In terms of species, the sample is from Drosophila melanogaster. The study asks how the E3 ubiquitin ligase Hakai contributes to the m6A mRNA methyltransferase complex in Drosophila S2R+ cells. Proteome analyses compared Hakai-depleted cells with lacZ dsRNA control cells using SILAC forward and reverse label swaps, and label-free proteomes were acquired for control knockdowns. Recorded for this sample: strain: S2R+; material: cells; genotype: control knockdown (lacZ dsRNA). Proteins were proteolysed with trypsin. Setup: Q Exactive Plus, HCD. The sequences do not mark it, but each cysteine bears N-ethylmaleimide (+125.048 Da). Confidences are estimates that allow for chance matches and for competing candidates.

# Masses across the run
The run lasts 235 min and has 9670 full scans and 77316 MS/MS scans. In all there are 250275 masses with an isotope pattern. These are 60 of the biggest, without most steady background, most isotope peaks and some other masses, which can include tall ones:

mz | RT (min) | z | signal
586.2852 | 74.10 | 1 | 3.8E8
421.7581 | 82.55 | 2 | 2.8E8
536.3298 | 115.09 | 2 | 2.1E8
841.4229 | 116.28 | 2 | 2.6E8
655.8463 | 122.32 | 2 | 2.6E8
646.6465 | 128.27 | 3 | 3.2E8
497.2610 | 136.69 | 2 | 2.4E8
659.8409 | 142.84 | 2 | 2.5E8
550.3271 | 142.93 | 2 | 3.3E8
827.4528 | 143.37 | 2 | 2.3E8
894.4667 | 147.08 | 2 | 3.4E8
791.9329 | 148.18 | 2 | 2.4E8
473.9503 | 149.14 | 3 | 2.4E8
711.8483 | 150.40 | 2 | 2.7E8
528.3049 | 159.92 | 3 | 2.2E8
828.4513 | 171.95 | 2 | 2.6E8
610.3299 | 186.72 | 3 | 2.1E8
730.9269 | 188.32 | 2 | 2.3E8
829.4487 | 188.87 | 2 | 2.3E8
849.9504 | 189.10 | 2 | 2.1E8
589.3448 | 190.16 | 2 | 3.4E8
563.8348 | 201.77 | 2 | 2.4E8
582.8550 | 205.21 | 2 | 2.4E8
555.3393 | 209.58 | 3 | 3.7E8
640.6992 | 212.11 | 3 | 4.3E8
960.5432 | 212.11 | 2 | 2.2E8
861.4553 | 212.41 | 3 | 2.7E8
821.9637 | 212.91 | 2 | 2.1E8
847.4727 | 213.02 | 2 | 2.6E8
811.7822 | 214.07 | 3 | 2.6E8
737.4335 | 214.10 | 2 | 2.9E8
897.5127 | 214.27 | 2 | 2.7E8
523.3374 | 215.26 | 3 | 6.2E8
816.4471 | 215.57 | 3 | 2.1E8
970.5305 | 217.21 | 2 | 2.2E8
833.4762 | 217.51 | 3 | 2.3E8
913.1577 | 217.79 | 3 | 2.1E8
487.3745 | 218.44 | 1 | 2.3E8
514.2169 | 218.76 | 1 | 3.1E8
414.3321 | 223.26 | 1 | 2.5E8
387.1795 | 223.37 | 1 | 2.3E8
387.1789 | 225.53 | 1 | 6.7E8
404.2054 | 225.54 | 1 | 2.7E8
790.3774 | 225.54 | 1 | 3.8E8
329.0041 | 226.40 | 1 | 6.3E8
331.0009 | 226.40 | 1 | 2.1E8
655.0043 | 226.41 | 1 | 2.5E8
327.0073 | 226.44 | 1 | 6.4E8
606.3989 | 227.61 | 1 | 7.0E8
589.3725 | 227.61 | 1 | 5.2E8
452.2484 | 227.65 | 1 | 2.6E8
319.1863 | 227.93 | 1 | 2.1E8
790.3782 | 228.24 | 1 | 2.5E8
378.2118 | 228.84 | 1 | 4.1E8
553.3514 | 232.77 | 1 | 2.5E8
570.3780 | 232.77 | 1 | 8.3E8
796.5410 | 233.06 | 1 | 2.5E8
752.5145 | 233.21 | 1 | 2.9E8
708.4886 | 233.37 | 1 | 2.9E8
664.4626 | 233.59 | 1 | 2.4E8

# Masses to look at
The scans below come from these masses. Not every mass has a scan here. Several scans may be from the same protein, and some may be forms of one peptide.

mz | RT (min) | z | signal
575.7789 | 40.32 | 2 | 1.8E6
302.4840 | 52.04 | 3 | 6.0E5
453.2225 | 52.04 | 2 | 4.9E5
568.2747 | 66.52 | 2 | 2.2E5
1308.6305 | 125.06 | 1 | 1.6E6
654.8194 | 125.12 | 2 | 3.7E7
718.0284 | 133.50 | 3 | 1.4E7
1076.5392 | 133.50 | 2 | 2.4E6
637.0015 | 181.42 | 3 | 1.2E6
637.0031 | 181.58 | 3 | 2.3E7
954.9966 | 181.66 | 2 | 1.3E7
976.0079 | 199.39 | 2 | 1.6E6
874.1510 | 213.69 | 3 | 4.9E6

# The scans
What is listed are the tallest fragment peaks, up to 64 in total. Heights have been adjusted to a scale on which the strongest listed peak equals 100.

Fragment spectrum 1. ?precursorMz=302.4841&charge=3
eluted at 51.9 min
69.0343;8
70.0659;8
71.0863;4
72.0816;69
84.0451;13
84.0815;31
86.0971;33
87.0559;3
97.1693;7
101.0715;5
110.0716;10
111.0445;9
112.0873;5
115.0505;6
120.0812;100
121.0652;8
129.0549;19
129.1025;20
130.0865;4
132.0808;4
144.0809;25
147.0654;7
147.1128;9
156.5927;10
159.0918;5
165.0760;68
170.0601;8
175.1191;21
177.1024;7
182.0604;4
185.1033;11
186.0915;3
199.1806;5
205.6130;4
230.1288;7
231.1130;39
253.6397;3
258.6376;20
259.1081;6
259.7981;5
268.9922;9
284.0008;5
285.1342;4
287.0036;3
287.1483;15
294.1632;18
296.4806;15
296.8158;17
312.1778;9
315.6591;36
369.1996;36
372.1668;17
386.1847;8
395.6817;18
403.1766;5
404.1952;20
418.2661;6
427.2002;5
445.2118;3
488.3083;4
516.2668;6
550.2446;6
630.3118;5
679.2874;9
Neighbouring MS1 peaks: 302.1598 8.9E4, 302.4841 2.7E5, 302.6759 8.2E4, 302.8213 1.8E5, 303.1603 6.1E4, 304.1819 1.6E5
Peak identities: y1 175.12 | y2 312.18 | y2++ 156.59 | y3 369.20 | y3++ 185.10 | y4 516.27 | y4++ 258.64 | y5++ 287.15 | y6 630.31 | y6++ 315.66 | y7+++ 259.80 | b2-NH3 259.11 | b4-H2O 372.17 | a1 101.07 | parent-H2O+++ 296.48 | Imm-Q-NH3 84.05 | Imm-H 110.07 | Imm-R-NH3 112.09 | Imm-F 120.08 | parent-H2O+++ iso1 296.82
Interpretation: QFGGFGHR (0.99)
Source protein: TEP1-F (Tep4, M9PDR0)

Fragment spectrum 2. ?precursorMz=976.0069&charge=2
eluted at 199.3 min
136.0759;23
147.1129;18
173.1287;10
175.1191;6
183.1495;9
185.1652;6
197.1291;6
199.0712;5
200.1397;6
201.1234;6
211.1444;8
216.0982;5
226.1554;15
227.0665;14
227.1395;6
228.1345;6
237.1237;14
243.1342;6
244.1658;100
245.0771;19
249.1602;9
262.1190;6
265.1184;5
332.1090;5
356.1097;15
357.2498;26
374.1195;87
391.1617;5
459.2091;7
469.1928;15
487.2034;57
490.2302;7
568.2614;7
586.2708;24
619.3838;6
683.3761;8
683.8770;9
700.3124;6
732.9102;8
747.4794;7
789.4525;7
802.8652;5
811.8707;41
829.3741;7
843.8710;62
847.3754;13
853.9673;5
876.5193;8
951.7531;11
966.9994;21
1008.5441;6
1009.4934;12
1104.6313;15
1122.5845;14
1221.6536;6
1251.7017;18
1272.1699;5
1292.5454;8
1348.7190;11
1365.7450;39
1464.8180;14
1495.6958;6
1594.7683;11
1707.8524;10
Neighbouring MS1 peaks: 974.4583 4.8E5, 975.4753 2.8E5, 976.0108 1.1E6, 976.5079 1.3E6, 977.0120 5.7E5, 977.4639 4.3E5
Peak identities: y1 147.11 | y2 244.17 | y3 357.25 | y5 619.38 | y6 747.48 | y7 876.52 | y9 1104.63 | y10 1251.70 | y11 1365.75 | y11++ 683.38 | y12 1464.82 | y12++ 732.91 | y13++ 789.45 | y14++ 853.97 | b2 245.08 | b3 374.12 | b4 487.20 | b5 586.27 | b6 700.31 | b12 1495.70 | b13 1594.77 | b14 1707.85 | y2-H2O 226.16 | y2-NH3 227.14 | y11-NH3 1348.72 | b2-H2O 227.07 | b3-H2O 356.11 | b4-H2O 469.19 | b5-H2O 568.26 | b7-H2O 829.37 | a4 459.21 | parent-H2O++ 967.00 | internal LP-CO 183.15 | internal LP 211.14 | internal EL 243.13 | internal NF 262.12 | internal NFE 391.16 | internal VNFE 490.23 | Imm-Y 136.08 | y11++ iso1 683.88
Interpretation: [Acetyl]-SDELVNFEVEKYVLPK (0.70)
Source protein: TEP1-F (Tep4, M9PDR0), if the peptide is right

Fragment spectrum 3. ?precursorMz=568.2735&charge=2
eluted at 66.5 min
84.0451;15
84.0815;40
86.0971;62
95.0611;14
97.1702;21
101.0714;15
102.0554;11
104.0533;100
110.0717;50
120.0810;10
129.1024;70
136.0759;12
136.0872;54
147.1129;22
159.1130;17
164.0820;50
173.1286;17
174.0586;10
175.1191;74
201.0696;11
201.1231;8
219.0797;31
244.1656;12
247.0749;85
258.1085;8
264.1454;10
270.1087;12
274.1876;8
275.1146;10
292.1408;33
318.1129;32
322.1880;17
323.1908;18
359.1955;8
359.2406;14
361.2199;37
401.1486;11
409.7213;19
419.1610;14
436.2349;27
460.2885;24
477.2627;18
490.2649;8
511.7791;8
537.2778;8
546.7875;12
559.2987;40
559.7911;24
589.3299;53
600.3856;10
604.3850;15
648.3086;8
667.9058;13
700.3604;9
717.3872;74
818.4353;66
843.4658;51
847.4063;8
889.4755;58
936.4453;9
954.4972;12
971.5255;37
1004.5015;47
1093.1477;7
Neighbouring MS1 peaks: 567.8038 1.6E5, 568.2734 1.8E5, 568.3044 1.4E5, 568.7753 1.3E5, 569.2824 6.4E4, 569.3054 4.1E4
Peak identities: y1 175.12 | y2 274.19 | y3 361.22 | y4 460.29 | y5 589.33 | y6 717.39 | y6++ 359.20 | y7 818.44 | y7++ 409.72 | y8 889.48 | y9 1004.50 | b2 247.07 | b3 318.11 | b4 419.16 | y6-NH3 700.36 | y8-H2O++ 436.23 | b4-H2O 401.15 | a2 219.08 | internal QQ[Deamidated] 258.11 | Imm-Q-NH3 84.05 | Imm-Q 101.07 | Imm-M 104.05
Interpretation: MDATQQ[Deamidated]VSVR (0.99)
Source protein: TEP1-F (Tep4, M9PDR0)

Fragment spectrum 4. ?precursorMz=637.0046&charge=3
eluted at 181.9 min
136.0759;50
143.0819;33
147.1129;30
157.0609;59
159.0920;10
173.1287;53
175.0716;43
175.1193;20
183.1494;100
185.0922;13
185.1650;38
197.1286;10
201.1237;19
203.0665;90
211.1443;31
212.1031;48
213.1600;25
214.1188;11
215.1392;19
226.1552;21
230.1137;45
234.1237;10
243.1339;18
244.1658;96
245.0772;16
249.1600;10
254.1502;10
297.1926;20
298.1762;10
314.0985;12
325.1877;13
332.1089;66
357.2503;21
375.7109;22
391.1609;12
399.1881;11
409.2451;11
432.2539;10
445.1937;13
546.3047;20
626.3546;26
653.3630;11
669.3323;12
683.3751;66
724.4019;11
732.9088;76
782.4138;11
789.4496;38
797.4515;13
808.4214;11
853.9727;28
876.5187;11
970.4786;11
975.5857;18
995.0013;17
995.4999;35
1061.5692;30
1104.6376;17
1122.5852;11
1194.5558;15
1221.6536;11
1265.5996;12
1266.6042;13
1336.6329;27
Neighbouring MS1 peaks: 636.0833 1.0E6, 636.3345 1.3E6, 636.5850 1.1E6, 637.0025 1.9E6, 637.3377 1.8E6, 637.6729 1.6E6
Peak identities: y1 147.11 | y2 244.17 | y3 357.25 | y7 876.52 | y8 975.59 | y9 1104.64 | y10++ 626.35 | y11++ 683.38 | y12++ 732.91 | y13++ 789.45 | y14++ 853.97 | b2 203.07 | b3 332.11 | b4 445.19 | y2-H2O 226.16 | y12-NH3++ 724.40 | b3-H2O 314.10 | a2 175.07 | internal LP-CO 183.15 | internal LV-CO 185.17 | internal LP 211.14 | internal LV 213.16 | internal VN 214.12 | internal EL-CO 215.14 | internal EL 243.13 | internal DE 245.08 | internal NFE 391.16 | Imm-Y 136.08
Interpretation: SDELVNFEVEKYVLPK (0.99)
Source protein: TEP1-F (Tep4, M9PDR0)

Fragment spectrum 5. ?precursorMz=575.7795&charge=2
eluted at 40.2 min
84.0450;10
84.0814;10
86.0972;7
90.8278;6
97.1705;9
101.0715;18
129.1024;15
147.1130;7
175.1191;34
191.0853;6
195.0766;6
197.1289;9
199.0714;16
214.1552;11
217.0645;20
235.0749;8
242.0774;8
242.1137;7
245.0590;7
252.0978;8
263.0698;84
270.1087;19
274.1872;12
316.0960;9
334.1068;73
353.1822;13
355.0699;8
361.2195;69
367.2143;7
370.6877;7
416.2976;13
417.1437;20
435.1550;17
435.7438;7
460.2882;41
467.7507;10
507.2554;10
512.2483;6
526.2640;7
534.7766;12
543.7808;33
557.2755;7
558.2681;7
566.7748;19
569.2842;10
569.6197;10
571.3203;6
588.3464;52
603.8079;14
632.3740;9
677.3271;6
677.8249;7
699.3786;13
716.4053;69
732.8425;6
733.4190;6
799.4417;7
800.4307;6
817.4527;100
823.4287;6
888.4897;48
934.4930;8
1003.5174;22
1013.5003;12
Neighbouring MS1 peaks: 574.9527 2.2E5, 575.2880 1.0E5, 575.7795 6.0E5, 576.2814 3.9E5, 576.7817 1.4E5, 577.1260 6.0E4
Compared with scan 3, this peptide measures about 15.01 Da heavier. The peaks in common include scan 3's y1, y2, y3 and y4.
Peak identities: y1 175.12 | y2 274.19 | y3 361.22 | y4 460.29 | y5 588.35 | y6 716.41 | y7 817.45 | y8 888.49 | y9 1003.52 | b2 263.07 | b3 334.11 | b4 435.16 | y5-NH3 571.32 | y6-NH3 699.38 | y7-H2O 799.44 | y7-NH3 800.43 | y8-H2O++ 435.74 | b2-CH4SO 199.07 | b2-H2O 245.06 | b3-CH4SO 270.11 | b3-H2O 316.10 | b4-H2O 417.14 | a2 235.07 | parent-CH4SO++ 543.78 | parent-H2O++ 566.77 | Imm-Q-NH3 84.05 | Imm-Q 101.07
Interpretation: M[Oxidation]DATQQVSVR (0.99)
Source protein: TEP1-F (Tep4, M9PDR0)
Likely also present: QLQM[Oxidation]GGSAGGSTTDIRK, 3+, precursor 574.95. Ions: y1 147.11 | y3 416.30 | y5 632.37 | y6 733.42 | y9 934.49

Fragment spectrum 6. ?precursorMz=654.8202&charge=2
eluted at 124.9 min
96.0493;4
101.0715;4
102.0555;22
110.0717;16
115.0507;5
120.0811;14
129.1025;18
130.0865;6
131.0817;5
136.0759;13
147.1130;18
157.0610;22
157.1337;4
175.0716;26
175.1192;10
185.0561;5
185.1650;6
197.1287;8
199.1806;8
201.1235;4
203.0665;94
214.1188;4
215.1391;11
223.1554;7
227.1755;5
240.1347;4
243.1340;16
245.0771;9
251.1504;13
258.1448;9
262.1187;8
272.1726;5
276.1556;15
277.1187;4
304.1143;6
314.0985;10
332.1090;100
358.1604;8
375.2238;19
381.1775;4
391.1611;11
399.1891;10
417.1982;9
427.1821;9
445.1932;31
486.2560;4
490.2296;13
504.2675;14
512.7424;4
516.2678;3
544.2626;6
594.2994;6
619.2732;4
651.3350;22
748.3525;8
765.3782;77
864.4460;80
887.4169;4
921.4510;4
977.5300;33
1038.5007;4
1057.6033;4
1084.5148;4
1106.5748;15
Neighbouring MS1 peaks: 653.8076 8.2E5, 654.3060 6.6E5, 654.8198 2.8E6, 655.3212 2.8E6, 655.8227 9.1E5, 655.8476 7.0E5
Compared with scan 4, this peptide measures about 600.37 Da lighter. The peaks in common include scan 4's b2, b3, b4 and y1. Shifted by that mass: that scan's y7 to 276.16 (y2 here), y8 to 375.22 (y3 here), y9 to 504.27 (y4 here).
Peak identities: y1 147.11 | y2 276.16 | y3 375.22 | y4 504.27 | y5 651.34 | y6 765.38 | y7 864.45 | y8 977.53 | y9 1106.57 | b2 203.07 | b3 332.11 | b4 445.19 | b5 544.26 | y1-H2O 129.10 | y1-NH3 130.09 | y2-H2O 258.14 | y4-H2O 486.26 | y6-NH3 748.35 | b2-H2O 185.06 | b3-H2O 314.10 | b4-H2O 427.18 | a2 175.07 | a3 304.11 | a4 417.20 | a5 516.27 | internal VN 214.12 | internal EL-CO 215.14 | internal EL 243.13 | internal DE 245.08 | internal NF 262.12 | internal FE 277.12 | internal DEL 358.16 | internal NFE 391.16 | internal VNFE 490.23 | Imm-E 102.06 | Imm-F 120.08
Interpretation: SDELVNFEVEK (0.99)
Source protein: TEP1-F (Tep4, M9PDR0)

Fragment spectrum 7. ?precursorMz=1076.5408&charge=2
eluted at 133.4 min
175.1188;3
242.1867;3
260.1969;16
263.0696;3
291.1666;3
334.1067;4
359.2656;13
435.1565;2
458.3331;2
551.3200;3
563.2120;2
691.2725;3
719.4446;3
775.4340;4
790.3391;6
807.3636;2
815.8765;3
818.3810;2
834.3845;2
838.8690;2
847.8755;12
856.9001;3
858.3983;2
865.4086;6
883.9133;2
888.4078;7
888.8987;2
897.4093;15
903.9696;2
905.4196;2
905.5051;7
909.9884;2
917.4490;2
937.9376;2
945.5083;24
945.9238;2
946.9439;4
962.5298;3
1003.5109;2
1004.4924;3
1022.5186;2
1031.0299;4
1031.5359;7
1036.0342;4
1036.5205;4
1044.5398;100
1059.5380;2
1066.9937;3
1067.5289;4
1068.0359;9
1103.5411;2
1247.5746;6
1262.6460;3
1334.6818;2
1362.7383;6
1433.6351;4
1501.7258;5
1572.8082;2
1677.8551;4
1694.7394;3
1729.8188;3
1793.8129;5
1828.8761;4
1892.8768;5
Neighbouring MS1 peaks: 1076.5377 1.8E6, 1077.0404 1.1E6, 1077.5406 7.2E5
Against scan 5, this peptide measures about 1001.52 Da heavier. Shared peaks include that scan's b2, b3 and b4. Shifted by that mass: scan 5's y3 to 1362.74 (y12 here).
Peak identities: y2 260.20 | y3 359.27 | y4 458.33 | y6 719.44 | y8 905.51 | y12 1362.74 | y16++ 909.99 | y17++ 945.51 | b2 263.07 | b3 334.11 | b4 435.16 | b5 563.21 | b6 691.27 | b7 790.34 | b11 1247.57 | b13 1433.64 | b15 1694.74 | b15++ 847.88 | b16 1793.81 | b16++ 897.41 | b17 1892.88 | b17++ 946.94 | y2-H2O 242.19 | y9-NH3 1003.51 | b15-H2O++ 838.87 | b16-CH4SO 1729.82 | b16-H2O++ 888.41 | b16-NH3++ 888.90 | b17-CH4SO 1828.88 | b17-H2O++ 937.94 | parent-CH4SO++ 1044.54 | parent-H2O++ 1067.53 | parent-H2O++ iso1 1068.04
Interpretation: M[Oxidation]DATQQVSVRDGEFNVVLK (0.99)
Source protein: TEP1-F (Tep4, M9PDR0)

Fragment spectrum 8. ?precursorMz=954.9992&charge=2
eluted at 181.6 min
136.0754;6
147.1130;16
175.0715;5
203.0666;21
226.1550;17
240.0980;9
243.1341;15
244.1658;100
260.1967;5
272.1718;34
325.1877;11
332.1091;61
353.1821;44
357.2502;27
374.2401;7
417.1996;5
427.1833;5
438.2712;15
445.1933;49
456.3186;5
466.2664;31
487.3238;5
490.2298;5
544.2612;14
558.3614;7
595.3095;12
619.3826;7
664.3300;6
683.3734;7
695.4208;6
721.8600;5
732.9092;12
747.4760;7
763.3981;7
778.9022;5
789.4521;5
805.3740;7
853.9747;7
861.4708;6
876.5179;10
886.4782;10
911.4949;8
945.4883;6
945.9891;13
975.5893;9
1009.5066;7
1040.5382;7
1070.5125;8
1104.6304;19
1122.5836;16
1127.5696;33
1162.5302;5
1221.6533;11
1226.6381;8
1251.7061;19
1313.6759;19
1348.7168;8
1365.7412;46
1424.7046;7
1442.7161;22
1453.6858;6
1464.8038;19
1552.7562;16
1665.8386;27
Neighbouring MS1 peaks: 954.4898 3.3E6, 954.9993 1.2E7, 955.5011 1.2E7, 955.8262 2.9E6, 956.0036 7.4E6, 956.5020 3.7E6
Same neutral mass as scan 4, at another charge and at about the same time. Recurring here: that scan's y3, y7, y8, y9, y11++, y12++, y13++ and y14++.
Peak identities: y1 147.11 | y2 244.17 | y3 357.25 | y4 456.32 | y5 619.38 | y6 747.48 | y7 876.52 | y8 975.59 | y9 1104.63 | y10 1251.71 | y11 1365.74 | y11++ 683.37 | y12 1464.80 | y12++ 732.91 | y13++ 789.45 | y14++ 853.97 | y15++ 911.49 | b2 203.07 | b3 332.11 | b4 445.19 | b5 544.26 | b7 805.37 | b10 1162.53 | b12 1453.69 | b13 1552.76 | b14 1665.84 | y2-H2O 226.16 | y11-NH3 1348.72 | b4-H2O 427.18 | a2 175.07 | a4 417.20 | parent-H2O++ 945.99 | internal EL 243.13 | internal VNFE 490.23 | Imm-Y 136.08
Interpretation: SDELVNFEVEKYVLPK (0.99)
Source protein: TEP1-F (Tep4, M9PDR0)

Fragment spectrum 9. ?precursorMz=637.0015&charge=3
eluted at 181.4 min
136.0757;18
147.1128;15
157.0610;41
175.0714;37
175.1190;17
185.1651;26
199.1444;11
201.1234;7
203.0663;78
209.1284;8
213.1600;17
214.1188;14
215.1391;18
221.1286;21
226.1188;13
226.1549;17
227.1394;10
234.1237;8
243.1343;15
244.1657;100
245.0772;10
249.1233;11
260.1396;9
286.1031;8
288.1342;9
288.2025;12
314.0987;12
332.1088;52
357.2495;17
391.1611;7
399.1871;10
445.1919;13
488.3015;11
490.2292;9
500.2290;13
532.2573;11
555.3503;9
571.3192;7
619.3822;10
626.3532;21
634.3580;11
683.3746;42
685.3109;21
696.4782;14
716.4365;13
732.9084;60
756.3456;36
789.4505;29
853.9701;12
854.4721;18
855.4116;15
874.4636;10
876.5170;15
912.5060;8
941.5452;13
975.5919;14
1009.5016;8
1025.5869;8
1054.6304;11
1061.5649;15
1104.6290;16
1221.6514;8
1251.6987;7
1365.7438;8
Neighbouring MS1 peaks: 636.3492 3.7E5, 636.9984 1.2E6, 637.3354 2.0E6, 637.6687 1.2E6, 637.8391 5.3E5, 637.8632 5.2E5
Same neutral mass as scan 8, at another charge and at about the same time. Recurring here: that scan's y8, y9, y10, y11, y11++, y12++, y13++ and y14++.
Peak identities: y1 147.11 | y2 244.17 | y3 357.25 | y5 619.38 | y7 876.52 | y8 975.59 | y8++ 488.30 | y9 1104.63 | y10 1251.70 | y10++ 626.35 | y11 1365.74 | y11++ 683.37 | y12++ 732.91 | y13++ 789.45 | y14++ 853.97 | b2 203.07 | b3 332.11 | b4 445.19 | y2-H2O 226.15 | y2-NH3 227.14 | b3-H2O 314.10 | a2 175.07 | internal LV-CO 185.17 | internal LV 213.16 | internal VN 214.12 | internal EL-CO 215.14 | internal EL 243.13 | internal DE 245.08 | internal NFE 391.16 | internal VNFE 490.23 | Imm-Y 136.08 | y14++ iso1 854.47
Interpretation: SDELVNFEVEKYVLPK (0.99)
Source protein: TEP1-F (Tep4, M9PDR0)

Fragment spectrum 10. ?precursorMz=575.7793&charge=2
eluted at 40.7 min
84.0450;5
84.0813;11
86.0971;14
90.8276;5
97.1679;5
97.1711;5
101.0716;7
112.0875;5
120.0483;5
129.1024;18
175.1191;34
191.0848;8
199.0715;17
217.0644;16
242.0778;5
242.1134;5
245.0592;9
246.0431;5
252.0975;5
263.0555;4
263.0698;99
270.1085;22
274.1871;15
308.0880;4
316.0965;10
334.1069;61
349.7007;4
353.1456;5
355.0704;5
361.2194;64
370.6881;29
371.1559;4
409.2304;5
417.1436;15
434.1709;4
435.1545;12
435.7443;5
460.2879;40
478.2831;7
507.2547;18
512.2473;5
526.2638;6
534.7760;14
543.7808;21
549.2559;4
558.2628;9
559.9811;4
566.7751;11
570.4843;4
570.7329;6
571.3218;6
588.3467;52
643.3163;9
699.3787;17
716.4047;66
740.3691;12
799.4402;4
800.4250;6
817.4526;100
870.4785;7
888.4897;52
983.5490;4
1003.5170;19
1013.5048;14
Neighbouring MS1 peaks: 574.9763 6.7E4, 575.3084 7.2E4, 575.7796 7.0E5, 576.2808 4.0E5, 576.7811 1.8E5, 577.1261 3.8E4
Same precursor as scan 5 and at about the same time. The peaks in common include scan 5's y2, y3, y4, y5, y6, y7, y8 and y9.
Peak identities: y1 175.12 | y2 274.19 | y3 361.22 | y4 460.29 | y5 588.35 | y6 716.40 | y7 817.45 | y7++ 409.23 | y8 888.49 | y9 1003.52 | b2 263.07 | b3 334.11 | b4 435.15 | y5-NH3 571.32 | y6-NH3 699.38 | y6-H2O++ 349.70 | y7-H2O 799.44 | y7-NH3 800.43 | y8-H2O 870.48 | y8-H2O++ 435.74 | b2-CH4SO 199.07 | b2-H2O 245.06 | b3-CH4SO 270.11 | b3-H2O 316.10 | b4-CH4SO 371.16 | b4-H2O 417.14 | a1 120.05 | parent-CH4SO++ 543.78 | parent-H2O++ 566.78 | Imm-Q-NH3 84.05 | Imm-Q 101.07 | Imm-R-NH3 112.09
Interpretation: M[Oxidation]DATQQVSVR (0.99)
Source protein: TEP1-F (Tep4, M9PDR0)

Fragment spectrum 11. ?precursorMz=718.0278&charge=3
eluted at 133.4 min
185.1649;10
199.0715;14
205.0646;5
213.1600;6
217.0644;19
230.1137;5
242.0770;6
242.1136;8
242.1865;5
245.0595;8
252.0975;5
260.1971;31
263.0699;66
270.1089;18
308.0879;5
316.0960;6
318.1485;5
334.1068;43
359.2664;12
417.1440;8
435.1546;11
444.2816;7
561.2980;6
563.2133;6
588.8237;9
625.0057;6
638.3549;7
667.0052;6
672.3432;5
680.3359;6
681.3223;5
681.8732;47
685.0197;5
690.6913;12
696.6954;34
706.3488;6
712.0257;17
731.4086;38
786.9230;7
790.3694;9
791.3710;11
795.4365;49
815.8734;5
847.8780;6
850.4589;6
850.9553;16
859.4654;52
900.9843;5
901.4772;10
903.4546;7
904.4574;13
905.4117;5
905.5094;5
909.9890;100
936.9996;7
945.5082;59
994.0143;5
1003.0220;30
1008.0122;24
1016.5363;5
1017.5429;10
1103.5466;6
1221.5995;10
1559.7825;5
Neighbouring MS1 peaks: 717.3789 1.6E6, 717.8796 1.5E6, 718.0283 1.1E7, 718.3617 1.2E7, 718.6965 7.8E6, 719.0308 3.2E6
The same neutral mass as scan 7, at another charge and at about the same time. The peaks in common include scan 7's b4, b5, b15++, y2, y3, y8, y16++ and y17++.
Peak identities: y2 260.20 | y3 359.27 | y8 905.51 | y10++ 588.82 | y11++ 638.35 | y12++ 681.87 | y13++ 731.41 | y14++ 795.44 | y15++ 859.47 | y16++ 909.99 | y17++ 945.51 | y18++ 1003.02 | b2 263.07 | b3 334.11 | b4 435.15 | b5 563.21 | b15++ 847.88 | y2-H2O 242.19 | y14-NH3++ 786.92 | y15-H2O++ 850.46 | y15-NH3++ 850.96 | y16-H2O++ 900.98 | y16-NH3++ 901.48 | y17-NH3++ 937.00 | y18-H2O++ 994.01 | b2-CH4SO 199.07 | b2-H2O 245.06 | b3-CH4SO 270.11 | b3-H2O 316.10 | b4-H2O 417.14 | parent-CH4SO+++ 696.70 | parent-H2O+++ 712.03 | internal TQ 230.11
Interpretation: M[Oxidation]DATQQVSVRDGEFNVVLK (0.99)
Source protein: TEP1-F (Tep4, M9PDR0)
Likely also present: VLGM[Oxidation]LLNDAEVSR, 2+, precursor 716.88. Ions: b2 213.16 | y5 561.30 | y7 790.37 | y8 903.45 | y9 1016.54

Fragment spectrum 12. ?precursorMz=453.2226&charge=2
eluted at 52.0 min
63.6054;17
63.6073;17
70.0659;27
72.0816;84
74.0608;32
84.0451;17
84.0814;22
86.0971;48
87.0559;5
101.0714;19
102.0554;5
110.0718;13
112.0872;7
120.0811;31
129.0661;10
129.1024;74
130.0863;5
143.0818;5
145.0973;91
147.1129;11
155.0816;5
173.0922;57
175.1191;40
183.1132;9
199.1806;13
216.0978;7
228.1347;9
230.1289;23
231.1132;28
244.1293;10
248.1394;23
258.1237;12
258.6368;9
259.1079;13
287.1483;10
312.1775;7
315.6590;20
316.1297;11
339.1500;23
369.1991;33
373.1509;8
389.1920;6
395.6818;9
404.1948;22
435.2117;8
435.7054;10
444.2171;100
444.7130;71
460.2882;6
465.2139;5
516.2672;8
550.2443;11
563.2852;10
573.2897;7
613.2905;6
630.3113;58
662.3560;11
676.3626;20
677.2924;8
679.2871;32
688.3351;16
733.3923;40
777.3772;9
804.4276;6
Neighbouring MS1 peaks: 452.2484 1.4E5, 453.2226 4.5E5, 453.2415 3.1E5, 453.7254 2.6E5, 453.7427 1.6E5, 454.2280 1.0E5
The same neutral mass as scan 1, in a different charge state and at about the same time. Shared peaks include scan 1's y1, y2, y3, y4, y4++, y5++, y6 and y6++.
Peak identities: y1 175.12 | y2 312.18 | y3 369.20 | y4 516.27 | y4++ 258.64 | y5 573.29 | y5++ 287.15 | y6 630.31 | y6++ 315.66 | y7 777.38 | y7++ 389.19 | y6-NH3 613.29 | b2-H2O 258.12 | b2-NH3 259.11 | b3-NH3 316.13 | b4-NH3 373.15 | a1 101.07 | a2 248.14 | parent-H2O++ 444.22 | parent-NH3++ 444.71 | Imm-Q-NH3 84.05 | Imm-H 110.07 | Imm-R-NH3 112.09 | Imm-F 120.08
Interpretation: QFGGFGHR (0.99)
Source protein: TEP1-F (Tep4, M9PDR0)

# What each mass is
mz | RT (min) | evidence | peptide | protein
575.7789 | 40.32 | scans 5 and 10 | M[Oxidation]DATQQVSVR | Tep4
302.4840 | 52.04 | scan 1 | QFGGFGHR | Tep4
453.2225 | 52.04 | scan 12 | QFGGFGHR | Tep4
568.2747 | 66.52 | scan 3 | MDATQQ[Deamidated]VSVR | Tep4
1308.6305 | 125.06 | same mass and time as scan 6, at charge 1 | SDELVNFEVEK | Tep4
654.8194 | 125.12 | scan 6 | SDELVNFEVEK | Tep4
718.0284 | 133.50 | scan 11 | M[Oxidation]DATQQVSVRDGEFNVVLK | Tep4
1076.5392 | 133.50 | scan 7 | M[Oxidation]DATQQVSVRDGEFNVVLK | Tep4
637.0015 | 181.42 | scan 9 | SDELVNFEVEKYVLPK | Tep4
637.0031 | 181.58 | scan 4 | SDELVNFEVEKYVLPK | Tep4
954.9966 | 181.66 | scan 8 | SDELVNFEVEKYVLPK | Tep4
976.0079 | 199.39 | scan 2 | [Acetyl]-SDELVNFEVEKYVLPK (uncertain) | Tep4, if the peptide is right
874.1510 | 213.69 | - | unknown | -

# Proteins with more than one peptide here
- Scans 1, 3, 4, 5, 6, 7, 8, 9, 10, 11 and 12: 5 peptides of TEP1-F (Tep4, M9PDR0). These scans cover residues 221-228, 232-247 and 252-270 of its 1498 residues. Scan 2 may belong here too.